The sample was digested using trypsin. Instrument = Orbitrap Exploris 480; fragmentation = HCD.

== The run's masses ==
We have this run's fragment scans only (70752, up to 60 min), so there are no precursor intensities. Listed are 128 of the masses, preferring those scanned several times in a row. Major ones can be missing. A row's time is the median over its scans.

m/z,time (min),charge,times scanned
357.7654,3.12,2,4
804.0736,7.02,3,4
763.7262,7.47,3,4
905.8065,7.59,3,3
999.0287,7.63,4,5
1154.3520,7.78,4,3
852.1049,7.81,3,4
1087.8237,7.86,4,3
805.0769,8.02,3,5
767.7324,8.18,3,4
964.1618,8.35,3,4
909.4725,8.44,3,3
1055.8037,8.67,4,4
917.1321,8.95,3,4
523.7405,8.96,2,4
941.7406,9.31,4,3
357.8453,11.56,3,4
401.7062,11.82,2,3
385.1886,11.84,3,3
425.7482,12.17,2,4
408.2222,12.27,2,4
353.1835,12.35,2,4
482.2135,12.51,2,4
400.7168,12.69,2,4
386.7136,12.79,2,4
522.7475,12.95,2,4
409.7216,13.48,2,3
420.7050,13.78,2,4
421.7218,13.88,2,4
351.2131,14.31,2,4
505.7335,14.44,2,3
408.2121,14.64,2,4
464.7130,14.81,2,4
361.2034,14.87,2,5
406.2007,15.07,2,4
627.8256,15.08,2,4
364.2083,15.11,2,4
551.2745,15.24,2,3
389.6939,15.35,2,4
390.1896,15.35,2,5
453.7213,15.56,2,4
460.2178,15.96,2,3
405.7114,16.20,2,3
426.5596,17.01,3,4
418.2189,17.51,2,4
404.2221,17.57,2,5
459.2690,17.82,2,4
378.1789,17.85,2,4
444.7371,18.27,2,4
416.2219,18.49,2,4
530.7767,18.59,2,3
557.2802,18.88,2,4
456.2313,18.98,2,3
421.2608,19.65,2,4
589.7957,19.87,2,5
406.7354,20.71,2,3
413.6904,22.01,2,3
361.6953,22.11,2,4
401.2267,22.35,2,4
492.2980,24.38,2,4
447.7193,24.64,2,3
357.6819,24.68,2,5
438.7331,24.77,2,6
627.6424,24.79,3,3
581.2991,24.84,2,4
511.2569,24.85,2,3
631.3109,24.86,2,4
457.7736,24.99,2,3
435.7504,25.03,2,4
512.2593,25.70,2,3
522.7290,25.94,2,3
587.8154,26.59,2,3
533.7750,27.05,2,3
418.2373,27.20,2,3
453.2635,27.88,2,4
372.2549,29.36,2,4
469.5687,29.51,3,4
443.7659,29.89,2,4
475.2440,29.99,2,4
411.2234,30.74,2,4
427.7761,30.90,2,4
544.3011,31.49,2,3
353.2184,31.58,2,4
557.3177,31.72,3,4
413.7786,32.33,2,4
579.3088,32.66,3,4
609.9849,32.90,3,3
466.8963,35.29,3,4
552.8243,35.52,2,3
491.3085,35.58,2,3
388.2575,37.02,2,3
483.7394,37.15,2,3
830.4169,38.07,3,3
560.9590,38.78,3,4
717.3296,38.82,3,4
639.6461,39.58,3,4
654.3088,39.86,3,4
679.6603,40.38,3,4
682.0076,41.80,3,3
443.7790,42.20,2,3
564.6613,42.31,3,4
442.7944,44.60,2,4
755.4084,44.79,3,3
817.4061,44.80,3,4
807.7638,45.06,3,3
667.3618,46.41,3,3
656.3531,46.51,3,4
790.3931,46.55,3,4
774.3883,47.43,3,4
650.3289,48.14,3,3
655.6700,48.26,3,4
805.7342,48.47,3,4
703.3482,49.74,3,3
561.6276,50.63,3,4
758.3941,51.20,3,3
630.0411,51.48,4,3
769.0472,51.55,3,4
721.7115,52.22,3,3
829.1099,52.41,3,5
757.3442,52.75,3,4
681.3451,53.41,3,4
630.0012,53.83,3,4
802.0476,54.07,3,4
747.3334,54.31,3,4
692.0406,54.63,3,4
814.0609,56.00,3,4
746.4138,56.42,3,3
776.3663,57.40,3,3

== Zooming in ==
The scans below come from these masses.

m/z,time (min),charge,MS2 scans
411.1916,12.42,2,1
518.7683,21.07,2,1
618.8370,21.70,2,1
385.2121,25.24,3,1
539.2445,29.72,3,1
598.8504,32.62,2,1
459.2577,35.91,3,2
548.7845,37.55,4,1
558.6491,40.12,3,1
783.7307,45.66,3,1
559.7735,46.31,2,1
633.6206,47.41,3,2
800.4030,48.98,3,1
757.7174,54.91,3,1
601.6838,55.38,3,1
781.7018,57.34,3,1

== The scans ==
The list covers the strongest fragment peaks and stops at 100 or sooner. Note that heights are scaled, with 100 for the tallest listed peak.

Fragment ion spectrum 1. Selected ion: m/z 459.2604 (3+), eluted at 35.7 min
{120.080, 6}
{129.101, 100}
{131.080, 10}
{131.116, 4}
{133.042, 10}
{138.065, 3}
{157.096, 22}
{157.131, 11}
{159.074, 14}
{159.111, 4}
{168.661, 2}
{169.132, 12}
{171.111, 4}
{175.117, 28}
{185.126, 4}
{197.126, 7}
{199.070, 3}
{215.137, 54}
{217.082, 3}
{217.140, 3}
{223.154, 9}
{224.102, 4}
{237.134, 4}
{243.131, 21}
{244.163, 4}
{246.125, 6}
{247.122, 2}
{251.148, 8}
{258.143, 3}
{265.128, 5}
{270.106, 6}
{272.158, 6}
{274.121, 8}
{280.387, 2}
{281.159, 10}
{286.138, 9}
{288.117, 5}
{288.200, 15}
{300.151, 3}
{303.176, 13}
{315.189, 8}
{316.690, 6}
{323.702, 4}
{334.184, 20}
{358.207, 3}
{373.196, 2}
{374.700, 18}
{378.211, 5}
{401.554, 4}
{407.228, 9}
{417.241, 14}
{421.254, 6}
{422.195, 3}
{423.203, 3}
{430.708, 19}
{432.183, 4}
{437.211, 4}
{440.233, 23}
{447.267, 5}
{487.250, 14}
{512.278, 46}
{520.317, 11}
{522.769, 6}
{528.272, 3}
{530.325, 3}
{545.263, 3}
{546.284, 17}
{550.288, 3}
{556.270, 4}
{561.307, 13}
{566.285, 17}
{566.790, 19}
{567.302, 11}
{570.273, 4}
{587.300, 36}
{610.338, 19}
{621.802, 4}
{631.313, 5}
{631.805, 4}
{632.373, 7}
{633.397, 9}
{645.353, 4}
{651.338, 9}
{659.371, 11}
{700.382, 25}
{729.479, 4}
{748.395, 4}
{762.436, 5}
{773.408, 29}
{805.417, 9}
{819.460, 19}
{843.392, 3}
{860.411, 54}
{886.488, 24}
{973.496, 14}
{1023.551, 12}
Leading candidate: GVPVHINIEEIR - near certain
Peaks accounted for:
y1 175.117
y2 288.200
y3 417.241
y4 546.284
y5 659.371
y6 773.408
y7 886.488
y8 1023.551
y8^2 512.278
y10^2 610.338
b2 157.096
y4-H2O 528.272
b8-NH3^2 407.228
a2 129.101
internal-PVH 334.184
internal-PVHI 447.267
internal-PVHIN 561.307

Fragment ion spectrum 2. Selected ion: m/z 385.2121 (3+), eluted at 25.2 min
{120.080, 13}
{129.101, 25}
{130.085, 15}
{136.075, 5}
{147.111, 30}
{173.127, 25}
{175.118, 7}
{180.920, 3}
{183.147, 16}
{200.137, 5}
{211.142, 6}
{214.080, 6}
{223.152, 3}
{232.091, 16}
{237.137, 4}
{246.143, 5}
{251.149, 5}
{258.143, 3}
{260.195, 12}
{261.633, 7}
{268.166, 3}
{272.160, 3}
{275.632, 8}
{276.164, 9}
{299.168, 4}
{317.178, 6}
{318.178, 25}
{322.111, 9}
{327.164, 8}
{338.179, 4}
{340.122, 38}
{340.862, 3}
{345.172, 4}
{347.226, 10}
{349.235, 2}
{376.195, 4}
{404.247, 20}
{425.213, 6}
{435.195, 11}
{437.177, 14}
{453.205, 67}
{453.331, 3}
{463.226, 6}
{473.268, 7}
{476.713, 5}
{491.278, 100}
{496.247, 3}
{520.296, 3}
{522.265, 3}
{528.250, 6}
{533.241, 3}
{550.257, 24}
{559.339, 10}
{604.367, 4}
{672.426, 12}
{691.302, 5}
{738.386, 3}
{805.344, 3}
Leading candidate: DSHLPISGSIK - near certain
Peaks accounted for:
y1 147.111
y2 260.195
y3 347.226
y4 404.247
y5 491.278
y5^2 246.143
y6 604.367
b3 340.122
b4 453.205
b5 550.257
b5^2 275.632
y1-H2O 129.101
y1-NH3 130.085
y5-H2O 473.268
y5-H2O^2 237.137
b3-H2O 322.111
b4-H2O 435.195
a4 425.213
a5 522.265
internal-LP-CO 183.147
internal-LP 211.142
internal-SGS-H2O 214.080
internal-HL-CO 223.152
internal-SGS 232.091
internal-HL 251.149
internal-ISG 258.143
internal-SHL 338.179
internal-ISGS 345.172

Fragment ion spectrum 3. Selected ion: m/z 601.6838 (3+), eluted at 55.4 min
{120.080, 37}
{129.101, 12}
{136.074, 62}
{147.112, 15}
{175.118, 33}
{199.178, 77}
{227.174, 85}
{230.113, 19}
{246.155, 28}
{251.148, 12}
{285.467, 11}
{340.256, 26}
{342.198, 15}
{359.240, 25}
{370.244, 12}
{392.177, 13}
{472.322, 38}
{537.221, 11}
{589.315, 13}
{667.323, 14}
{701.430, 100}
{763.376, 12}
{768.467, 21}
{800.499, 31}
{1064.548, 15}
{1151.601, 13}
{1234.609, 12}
Leading candidate: ILILDYGSQVTQLIAR - near certain
Peaks accounted for:
y1 175.118
y2 246.155
y3 359.240
y4 472.322
y6 701.430
y7 800.499
b2 227.174
b3 340.256
a2 199.178
internal-TQ 230.113
internal-ILD 342.198
internal-LDY 392.177
imm(Y) 136.074

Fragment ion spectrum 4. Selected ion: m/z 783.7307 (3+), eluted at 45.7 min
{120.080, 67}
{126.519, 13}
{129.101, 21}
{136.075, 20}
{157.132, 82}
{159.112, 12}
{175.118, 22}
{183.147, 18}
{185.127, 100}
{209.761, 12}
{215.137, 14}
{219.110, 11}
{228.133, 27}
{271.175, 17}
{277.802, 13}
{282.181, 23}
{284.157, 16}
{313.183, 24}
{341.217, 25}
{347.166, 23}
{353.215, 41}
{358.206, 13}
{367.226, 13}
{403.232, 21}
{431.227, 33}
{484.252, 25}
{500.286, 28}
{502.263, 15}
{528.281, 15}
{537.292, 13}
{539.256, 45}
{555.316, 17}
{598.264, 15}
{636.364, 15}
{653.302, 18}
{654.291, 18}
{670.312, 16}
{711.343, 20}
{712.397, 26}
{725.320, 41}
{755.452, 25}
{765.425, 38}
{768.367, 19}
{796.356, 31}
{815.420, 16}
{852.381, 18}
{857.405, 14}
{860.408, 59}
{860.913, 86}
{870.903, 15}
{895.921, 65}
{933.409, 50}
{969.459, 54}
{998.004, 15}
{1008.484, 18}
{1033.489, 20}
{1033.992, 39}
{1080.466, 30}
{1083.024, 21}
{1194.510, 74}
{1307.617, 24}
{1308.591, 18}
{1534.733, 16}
Leading candidate: ALVGAFAGQNLINFHAADGSGYR - near certain
Peaks accounted for:
y1 175.118
y5 539.256
y6 654.291
y7 725.320
y8 796.356
y9 933.409
y10 1080.466
y11 1194.510
y12 1307.617
y14 1534.733
y16^2 860.408
y17^2 895.921
y18^2 969.459
y20^2 1033.489
y21^2 1083.024
b2 185.127
b4 341.217
b9 815.420
b21-NH3^2 998.004
a2 157.132
internal-AF 219.110
internal-NL 228.133
internal-GAFA 347.166
imm(F) 120.080
imm(Y) 136.075
y16^2+i 860.913
y20^2+i 1033.992

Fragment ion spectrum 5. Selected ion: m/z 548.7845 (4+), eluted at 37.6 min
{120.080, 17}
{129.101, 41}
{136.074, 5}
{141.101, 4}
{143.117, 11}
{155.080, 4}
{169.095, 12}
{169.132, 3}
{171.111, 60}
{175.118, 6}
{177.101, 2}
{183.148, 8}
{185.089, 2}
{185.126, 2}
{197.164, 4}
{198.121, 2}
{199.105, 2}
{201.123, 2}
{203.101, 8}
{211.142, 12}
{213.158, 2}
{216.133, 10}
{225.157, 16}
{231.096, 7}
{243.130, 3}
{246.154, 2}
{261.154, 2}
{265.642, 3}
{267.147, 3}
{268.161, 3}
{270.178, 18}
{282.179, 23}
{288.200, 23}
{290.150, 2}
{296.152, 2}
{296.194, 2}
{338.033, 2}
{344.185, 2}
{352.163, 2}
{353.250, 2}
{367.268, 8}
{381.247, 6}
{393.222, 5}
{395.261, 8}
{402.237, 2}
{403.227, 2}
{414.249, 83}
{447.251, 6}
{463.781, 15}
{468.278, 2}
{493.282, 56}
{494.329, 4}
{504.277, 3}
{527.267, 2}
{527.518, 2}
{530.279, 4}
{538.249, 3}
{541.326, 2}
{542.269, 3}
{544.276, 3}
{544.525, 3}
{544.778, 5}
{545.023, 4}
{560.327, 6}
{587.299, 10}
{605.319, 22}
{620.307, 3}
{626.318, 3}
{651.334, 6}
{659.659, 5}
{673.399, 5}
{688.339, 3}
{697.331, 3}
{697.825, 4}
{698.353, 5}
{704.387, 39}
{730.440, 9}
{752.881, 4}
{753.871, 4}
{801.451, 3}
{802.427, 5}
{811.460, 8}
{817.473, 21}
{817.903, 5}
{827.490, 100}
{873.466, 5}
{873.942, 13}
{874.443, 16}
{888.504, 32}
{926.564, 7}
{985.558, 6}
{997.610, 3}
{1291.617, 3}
Leading candidate: unassigned

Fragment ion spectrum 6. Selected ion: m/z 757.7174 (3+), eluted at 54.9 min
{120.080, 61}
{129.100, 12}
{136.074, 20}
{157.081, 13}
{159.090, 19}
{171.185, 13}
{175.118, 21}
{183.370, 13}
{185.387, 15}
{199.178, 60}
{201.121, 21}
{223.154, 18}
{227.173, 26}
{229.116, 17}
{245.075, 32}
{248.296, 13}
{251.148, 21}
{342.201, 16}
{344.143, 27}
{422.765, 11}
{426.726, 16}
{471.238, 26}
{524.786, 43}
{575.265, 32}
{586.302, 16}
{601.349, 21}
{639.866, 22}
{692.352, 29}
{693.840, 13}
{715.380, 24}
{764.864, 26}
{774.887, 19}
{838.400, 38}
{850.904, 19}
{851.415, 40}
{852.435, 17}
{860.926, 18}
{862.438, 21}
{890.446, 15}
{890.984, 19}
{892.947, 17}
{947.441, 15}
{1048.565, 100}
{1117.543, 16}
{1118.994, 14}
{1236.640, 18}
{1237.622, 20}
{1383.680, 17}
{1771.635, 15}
Leading candidate: ILDEVWMFGMPVHNPVVMR picked at isotope +1 - near certain
Peaks accounted for:
y1 175.118
y5 601.349
y6 715.380
y7 852.435
y7^2 426.726
y9 1048.565
y9^2 524.786
y11 1236.640
y12 1383.680
y12^2 692.352
y14^2 850.904
b2 227.173
b3 342.201
b4 471.238
a2 199.178
internal-LD-CO 201.121
internal-LD 229.116
internal-DE 245.075
internal-DEV 344.143
imm(F) 120.080
imm(W) 159.090

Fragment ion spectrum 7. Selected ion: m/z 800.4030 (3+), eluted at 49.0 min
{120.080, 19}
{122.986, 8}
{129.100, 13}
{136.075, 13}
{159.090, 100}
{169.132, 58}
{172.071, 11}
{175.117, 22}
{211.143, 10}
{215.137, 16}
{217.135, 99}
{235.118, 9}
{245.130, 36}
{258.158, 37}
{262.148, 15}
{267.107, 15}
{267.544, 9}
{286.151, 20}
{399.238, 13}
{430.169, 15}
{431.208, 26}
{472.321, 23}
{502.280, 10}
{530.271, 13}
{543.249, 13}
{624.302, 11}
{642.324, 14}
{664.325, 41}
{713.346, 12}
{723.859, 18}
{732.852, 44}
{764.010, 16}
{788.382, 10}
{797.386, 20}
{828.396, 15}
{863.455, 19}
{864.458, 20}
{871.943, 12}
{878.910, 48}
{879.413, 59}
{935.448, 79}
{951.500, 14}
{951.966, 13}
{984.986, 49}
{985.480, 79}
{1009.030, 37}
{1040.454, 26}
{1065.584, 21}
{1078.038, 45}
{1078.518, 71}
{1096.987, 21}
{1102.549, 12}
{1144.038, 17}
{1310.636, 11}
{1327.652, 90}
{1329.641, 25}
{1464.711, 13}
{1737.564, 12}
Leading candidate: IMWVLYEHPETHFEDLALR - near certain
Peaks accounted for:
y1 175.117
y4 472.321
y7 863.455
y11 1327.652
y11^2 664.325
y12 1464.711
y12^2 732.852
y13^2 797.386
y14^2 878.910
y15^2 935.448
y16^2 984.986
b2 245.130
b3 431.208
b4 530.271
y11-NH3 1310.636
y12-H2O^2 723.859
a2 217.135
a4 502.280
internal-HP 235.118
internal-WV-CO 258.158
internal-EH 267.107
internal-WV 286.151
internal-WVL 399.238
internal-YEH 430.169
internal-LYEH 543.249
imm(F) 120.080
imm(Y) 136.075
imm(W) 159.090
y7+i 864.458
y14^2+i 879.413
y16^2+i 985.480

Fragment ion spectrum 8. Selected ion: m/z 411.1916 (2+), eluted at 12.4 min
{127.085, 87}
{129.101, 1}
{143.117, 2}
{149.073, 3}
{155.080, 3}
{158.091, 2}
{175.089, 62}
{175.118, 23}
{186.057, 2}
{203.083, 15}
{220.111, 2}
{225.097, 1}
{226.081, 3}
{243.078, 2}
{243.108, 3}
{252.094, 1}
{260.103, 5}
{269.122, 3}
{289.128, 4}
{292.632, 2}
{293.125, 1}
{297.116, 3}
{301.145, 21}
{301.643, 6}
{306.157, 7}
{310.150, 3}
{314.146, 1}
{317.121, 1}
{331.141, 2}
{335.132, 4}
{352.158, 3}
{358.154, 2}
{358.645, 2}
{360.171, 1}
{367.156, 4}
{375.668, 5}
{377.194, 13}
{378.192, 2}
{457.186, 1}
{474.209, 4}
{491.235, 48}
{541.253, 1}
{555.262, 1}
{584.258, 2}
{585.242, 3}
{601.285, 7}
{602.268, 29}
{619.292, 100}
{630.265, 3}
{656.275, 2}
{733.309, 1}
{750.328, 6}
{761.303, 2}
Leading candidate: AMQNAMR - near certain
Peaks accounted for:
y1 175.118
y2 306.157
y3 377.194
y4 491.235
y5 619.292
y5^2 310.150
y6 750.328
y6^2 375.668
b2 203.083
b3 331.141
y1-NH3 158.091
y2-NH3 289.128
y3-NH3 360.171
y4-NH3 474.209
y5-NH3 602.268
y6-NH3 733.309
y6-NH3^2 367.156
a2 175.089
internal-QN 243.108
internal-MQ 260.103
internal-QNA 314.146

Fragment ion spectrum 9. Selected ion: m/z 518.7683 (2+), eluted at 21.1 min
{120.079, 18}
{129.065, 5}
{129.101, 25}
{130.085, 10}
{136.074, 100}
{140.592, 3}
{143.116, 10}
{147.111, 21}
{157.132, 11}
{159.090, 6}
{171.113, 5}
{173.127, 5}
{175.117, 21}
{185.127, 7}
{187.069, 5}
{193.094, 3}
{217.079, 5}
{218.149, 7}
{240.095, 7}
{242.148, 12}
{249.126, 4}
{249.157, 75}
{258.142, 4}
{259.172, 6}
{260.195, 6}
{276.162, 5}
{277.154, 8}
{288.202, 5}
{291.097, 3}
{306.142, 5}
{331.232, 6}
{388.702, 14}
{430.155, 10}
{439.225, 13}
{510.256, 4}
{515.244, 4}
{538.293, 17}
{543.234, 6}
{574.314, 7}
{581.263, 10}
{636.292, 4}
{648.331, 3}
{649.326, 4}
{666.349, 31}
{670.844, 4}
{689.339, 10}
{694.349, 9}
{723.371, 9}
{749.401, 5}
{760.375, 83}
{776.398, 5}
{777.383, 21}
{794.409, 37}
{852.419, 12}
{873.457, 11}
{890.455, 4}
Leading candidate: YIADNELAK - near certain
Peaks accounted for:
y1 147.111
y2 218.149
y3 331.232
y5 574.314
y6 689.339
y7 760.375
y8 873.457
b2 277.154
y1-H2O 129.101
y1-NH3 130.085
a2 249.157
prec-NH3^2 510.256
internal-IA-CO 157.132
internal-IA 185.127
internal-AD 187.069
internal-ADNE 430.155
imm(Y) 136.074

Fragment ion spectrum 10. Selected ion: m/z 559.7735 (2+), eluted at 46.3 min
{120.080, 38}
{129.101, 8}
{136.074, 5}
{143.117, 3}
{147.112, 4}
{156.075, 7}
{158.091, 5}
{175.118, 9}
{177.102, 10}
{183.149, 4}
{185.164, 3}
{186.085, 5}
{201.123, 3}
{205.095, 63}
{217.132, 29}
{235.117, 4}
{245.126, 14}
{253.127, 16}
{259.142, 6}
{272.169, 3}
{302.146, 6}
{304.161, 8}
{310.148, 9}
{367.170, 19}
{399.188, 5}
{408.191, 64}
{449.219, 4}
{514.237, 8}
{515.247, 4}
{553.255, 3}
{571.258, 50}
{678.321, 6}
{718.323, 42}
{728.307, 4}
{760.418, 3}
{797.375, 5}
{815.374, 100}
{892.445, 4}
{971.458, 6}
Leading candidate: FGVPFGFGGPH - near certain
Peaks accounted for:
y1 156.075
y2 253.127
y3 310.148
y4 367.170
y5 514.237
y6 571.258
y7 718.323
y8 815.374
y8^2 408.191
y10 971.458
b2 205.095
b3 304.161
y2-H2O 235.117
a2 177.102
internal-PF-CO 217.132
internal-PF 245.126
internal-PFG 302.146
imm(F) 120.080

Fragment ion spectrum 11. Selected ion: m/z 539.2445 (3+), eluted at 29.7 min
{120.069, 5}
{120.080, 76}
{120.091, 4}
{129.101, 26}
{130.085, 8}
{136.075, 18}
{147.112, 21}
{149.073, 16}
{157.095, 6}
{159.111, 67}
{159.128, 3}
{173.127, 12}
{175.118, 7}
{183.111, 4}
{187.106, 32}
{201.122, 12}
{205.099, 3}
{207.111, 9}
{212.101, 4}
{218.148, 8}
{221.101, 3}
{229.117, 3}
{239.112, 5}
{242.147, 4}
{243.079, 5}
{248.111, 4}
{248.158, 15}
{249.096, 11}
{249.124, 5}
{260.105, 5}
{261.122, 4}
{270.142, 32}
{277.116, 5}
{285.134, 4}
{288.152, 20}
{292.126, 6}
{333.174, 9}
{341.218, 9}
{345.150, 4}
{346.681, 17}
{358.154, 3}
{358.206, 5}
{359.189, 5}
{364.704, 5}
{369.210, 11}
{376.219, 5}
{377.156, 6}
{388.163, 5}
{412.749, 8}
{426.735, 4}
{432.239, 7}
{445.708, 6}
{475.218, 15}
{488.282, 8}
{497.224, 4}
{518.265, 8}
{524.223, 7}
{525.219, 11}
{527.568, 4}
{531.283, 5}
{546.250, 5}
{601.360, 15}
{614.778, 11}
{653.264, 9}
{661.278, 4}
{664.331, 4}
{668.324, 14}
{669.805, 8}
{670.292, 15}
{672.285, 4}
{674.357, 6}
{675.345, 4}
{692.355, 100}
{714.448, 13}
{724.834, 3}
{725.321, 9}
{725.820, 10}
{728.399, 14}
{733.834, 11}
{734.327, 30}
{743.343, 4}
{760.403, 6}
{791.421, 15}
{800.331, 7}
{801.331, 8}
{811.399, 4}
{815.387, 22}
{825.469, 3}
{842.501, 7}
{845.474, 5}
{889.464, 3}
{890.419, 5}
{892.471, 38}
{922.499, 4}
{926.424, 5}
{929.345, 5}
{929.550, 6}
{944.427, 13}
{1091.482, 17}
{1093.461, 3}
Leading candidate: MQQHFEFEYQTK - near certain
Peaks accounted for:
y1 147.112
y2 248.158
y3 376.219
y4^2 270.142
y5 668.324
y6 815.387
y7 944.427
y8 1091.482
y8^2 546.250
y9^2 614.778
b2 260.105
b3 388.163
b4 525.219
b5 672.285
b6 801.331
y1-H2O 129.101
y1-NH3 130.085
y3-H2O 358.206
y3-NH3 359.189
y7-H2O 926.424
y10-H2O^2 669.805
y10-NH3^2 670.292
y11-H2O^2 733.834
y11-NH3^2 734.327
b2-NH3 243.079
a4 497.224
imm(F) 120.080
imm(Y) 136.075
Another precursor seems to contribute: FSQLLQAAAK [z=2] - y2 218.148, y5 488.282, y6 601.360, y7 714.448, y8 842.501

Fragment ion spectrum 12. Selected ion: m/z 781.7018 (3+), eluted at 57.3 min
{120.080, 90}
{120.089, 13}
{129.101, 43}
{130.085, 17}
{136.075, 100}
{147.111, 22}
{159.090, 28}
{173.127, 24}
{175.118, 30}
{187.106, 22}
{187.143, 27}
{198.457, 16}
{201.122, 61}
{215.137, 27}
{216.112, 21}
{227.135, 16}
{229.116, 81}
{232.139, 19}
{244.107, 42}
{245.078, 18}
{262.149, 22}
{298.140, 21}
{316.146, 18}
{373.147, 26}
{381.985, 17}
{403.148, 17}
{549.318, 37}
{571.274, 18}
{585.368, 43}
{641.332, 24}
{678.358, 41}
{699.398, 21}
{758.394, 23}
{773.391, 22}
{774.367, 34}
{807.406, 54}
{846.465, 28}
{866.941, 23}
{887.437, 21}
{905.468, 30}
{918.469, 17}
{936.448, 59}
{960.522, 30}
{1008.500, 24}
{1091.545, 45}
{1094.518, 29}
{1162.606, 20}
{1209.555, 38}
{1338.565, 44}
Leading candidate: none found

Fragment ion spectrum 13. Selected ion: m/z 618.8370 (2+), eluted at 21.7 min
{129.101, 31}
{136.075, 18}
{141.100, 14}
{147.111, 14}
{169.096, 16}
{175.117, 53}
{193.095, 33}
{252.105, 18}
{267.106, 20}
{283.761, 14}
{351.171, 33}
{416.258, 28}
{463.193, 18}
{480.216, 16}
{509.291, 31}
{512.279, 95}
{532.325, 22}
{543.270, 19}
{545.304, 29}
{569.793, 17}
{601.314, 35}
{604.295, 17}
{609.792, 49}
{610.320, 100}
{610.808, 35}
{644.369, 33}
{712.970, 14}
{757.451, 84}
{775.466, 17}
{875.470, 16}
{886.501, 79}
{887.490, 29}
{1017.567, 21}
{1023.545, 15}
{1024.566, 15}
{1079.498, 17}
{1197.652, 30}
Leading candidate: VNHELVEIQR - near certain
Peaks accounted for:
y1 175.117
y3 416.258
y4 545.304
y5 644.369
y6 757.451
y7 886.501
y8 1023.545
y8^2 512.279
b3 351.171
b4 480.216
b4-NH3 463.193
prec-NH3^2 610.320
internal-NH 252.105
internal-HE 267.106

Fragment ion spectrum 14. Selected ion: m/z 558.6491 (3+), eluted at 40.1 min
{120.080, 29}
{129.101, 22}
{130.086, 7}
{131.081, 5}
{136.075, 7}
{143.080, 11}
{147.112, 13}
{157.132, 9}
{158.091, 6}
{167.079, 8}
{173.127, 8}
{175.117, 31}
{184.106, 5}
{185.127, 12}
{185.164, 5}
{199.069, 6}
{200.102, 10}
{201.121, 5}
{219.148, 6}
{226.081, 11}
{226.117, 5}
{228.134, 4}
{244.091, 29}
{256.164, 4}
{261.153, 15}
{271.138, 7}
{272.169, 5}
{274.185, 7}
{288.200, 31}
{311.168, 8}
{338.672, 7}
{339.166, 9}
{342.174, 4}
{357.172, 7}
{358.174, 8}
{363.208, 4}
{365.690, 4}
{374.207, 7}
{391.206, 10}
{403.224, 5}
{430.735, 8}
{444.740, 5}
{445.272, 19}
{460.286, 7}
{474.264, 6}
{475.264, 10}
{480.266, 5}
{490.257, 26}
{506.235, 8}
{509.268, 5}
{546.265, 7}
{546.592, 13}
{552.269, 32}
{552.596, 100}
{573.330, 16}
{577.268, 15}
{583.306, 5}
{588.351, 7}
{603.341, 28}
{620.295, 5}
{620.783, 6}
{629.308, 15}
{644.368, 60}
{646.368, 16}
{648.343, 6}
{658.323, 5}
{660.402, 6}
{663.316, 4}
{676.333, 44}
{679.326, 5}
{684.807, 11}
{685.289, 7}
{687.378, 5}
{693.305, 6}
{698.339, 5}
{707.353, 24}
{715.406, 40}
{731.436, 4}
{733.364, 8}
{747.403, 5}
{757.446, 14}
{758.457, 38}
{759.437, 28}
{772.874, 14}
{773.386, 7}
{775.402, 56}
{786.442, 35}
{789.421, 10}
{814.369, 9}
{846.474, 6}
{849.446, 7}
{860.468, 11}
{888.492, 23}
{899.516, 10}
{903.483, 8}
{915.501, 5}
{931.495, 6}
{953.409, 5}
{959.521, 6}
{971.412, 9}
Leading candidate: VPGHVDAVLAAAQALNK - near certain
Peaks accounted for:
y1 147.112
y2 261.153
y2^2 131.081
y4 445.272
y5 573.330
y6 644.368
y7 715.406
y8 786.442
y9 899.516
y14^3 474.264
b4 391.206
b7 676.333
b7^2 338.672
b8 775.402
b9 888.492
b9^2 444.740
b10 959.521
b10^2 480.266
y1-H2O 129.101
y1-NH3 130.086
b7-H2O 658.323
a7 648.343
internal-LAA 256.164
internal-AAQ 271.138
internal-AAAQ 342.174
internal-PGHVD 506.235
internal-PGHVDA 577.268

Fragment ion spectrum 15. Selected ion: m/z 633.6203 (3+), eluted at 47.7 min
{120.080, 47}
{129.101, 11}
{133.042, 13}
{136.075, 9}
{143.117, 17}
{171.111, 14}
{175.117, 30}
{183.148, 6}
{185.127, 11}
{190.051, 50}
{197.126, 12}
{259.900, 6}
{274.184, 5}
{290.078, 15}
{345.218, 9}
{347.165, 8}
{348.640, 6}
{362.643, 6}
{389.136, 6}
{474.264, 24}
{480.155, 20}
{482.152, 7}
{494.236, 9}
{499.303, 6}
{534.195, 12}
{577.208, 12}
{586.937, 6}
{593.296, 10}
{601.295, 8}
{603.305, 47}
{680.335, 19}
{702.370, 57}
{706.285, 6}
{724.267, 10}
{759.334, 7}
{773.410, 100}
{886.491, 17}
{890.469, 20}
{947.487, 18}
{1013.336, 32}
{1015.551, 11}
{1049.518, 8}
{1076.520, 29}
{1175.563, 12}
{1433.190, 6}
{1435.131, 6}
Leading candidate: M(ox)SMNPFC(cam)EIAVEEAVR - likely; alternatively MSM(ox)NPFC(cam)EIAVEEAVR - long shot
Too few site-determining ions to place the modification firmly.
Peaks accounted for (first sequence):
y1 175.117
y2 274.184
y3 345.218
y4 474.264
y5 603.305
y6 702.370
y7 773.410
y8 886.491
y10 1175.563
b4 480.155
b5 577.208
b6 724.267
b8 1013.336
internal-AV-CO 143.117
internal-AV 171.111
internal-IA 185.127
internal-C(cam)E 290.078
internal-PFC(cam)E 534.195
imm(F) 120.080
imm(C(cam)) 133.042

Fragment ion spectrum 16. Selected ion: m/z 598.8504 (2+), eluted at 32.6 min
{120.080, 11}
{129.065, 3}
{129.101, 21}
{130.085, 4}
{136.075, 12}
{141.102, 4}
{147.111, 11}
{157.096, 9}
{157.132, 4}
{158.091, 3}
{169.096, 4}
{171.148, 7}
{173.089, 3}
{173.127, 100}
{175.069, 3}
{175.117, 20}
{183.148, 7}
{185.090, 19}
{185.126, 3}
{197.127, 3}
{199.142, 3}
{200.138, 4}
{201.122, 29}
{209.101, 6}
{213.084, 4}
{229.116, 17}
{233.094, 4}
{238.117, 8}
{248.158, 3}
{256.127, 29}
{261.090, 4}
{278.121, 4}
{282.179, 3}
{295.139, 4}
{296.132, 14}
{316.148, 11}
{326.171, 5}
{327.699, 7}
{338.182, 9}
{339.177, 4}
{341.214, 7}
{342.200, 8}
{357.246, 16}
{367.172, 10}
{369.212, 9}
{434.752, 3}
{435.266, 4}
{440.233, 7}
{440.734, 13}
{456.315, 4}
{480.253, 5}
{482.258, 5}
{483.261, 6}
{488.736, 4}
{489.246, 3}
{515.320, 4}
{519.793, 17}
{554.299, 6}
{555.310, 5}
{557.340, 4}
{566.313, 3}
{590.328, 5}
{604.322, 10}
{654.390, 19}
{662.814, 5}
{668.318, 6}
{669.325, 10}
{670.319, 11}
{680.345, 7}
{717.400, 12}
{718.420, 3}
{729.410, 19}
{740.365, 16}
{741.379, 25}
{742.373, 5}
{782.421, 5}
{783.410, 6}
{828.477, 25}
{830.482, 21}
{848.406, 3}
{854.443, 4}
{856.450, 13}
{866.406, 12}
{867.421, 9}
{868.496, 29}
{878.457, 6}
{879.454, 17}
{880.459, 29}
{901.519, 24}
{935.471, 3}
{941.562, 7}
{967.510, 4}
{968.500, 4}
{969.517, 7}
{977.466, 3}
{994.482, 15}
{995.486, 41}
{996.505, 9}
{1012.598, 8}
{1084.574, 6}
Leading candidate: SPAIVSADVPLK - near certain
Peaks accounted for:
y1 147.111
y3 357.246
y4 456.315
y7 729.410
y8 828.477
y9 941.562
y10 1012.598
b2 185.090
b3 256.127
b4 369.212
b6 555.310
b8 741.379
y1-H2O 129.101
y1-NH3 130.085
b3-H2O 238.117
a2 157.096
a4 341.214
prec-NH3^2 590.328

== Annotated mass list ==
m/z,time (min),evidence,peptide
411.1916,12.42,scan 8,AMQNAMR
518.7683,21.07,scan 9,YIADNELAK
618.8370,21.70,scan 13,VNHELVEIQR
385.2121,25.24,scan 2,DSHLPISGSIK
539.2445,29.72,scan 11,MQQHFEFEYQTK
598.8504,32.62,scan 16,SPAIVSADVPLK
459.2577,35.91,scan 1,GVPVHINIEEIR
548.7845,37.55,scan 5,unlabelled
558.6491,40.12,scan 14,VPGHVDAVLAAAQALNK
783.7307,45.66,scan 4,ALVGAFAGQNLINFHAADGSGYR
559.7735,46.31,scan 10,FGVPFGFGGPH
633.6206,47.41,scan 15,M(ox)SMNPFC(cam)EIAVEEAVR (site uncertain)
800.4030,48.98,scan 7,IMWVLYEHPETHFEDLALR
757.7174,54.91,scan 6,ILDEVWMFGMPVHNPVVMR picked at isotope +1
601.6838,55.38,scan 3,ILILDYGSQVTQLIAR
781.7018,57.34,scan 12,unlabelled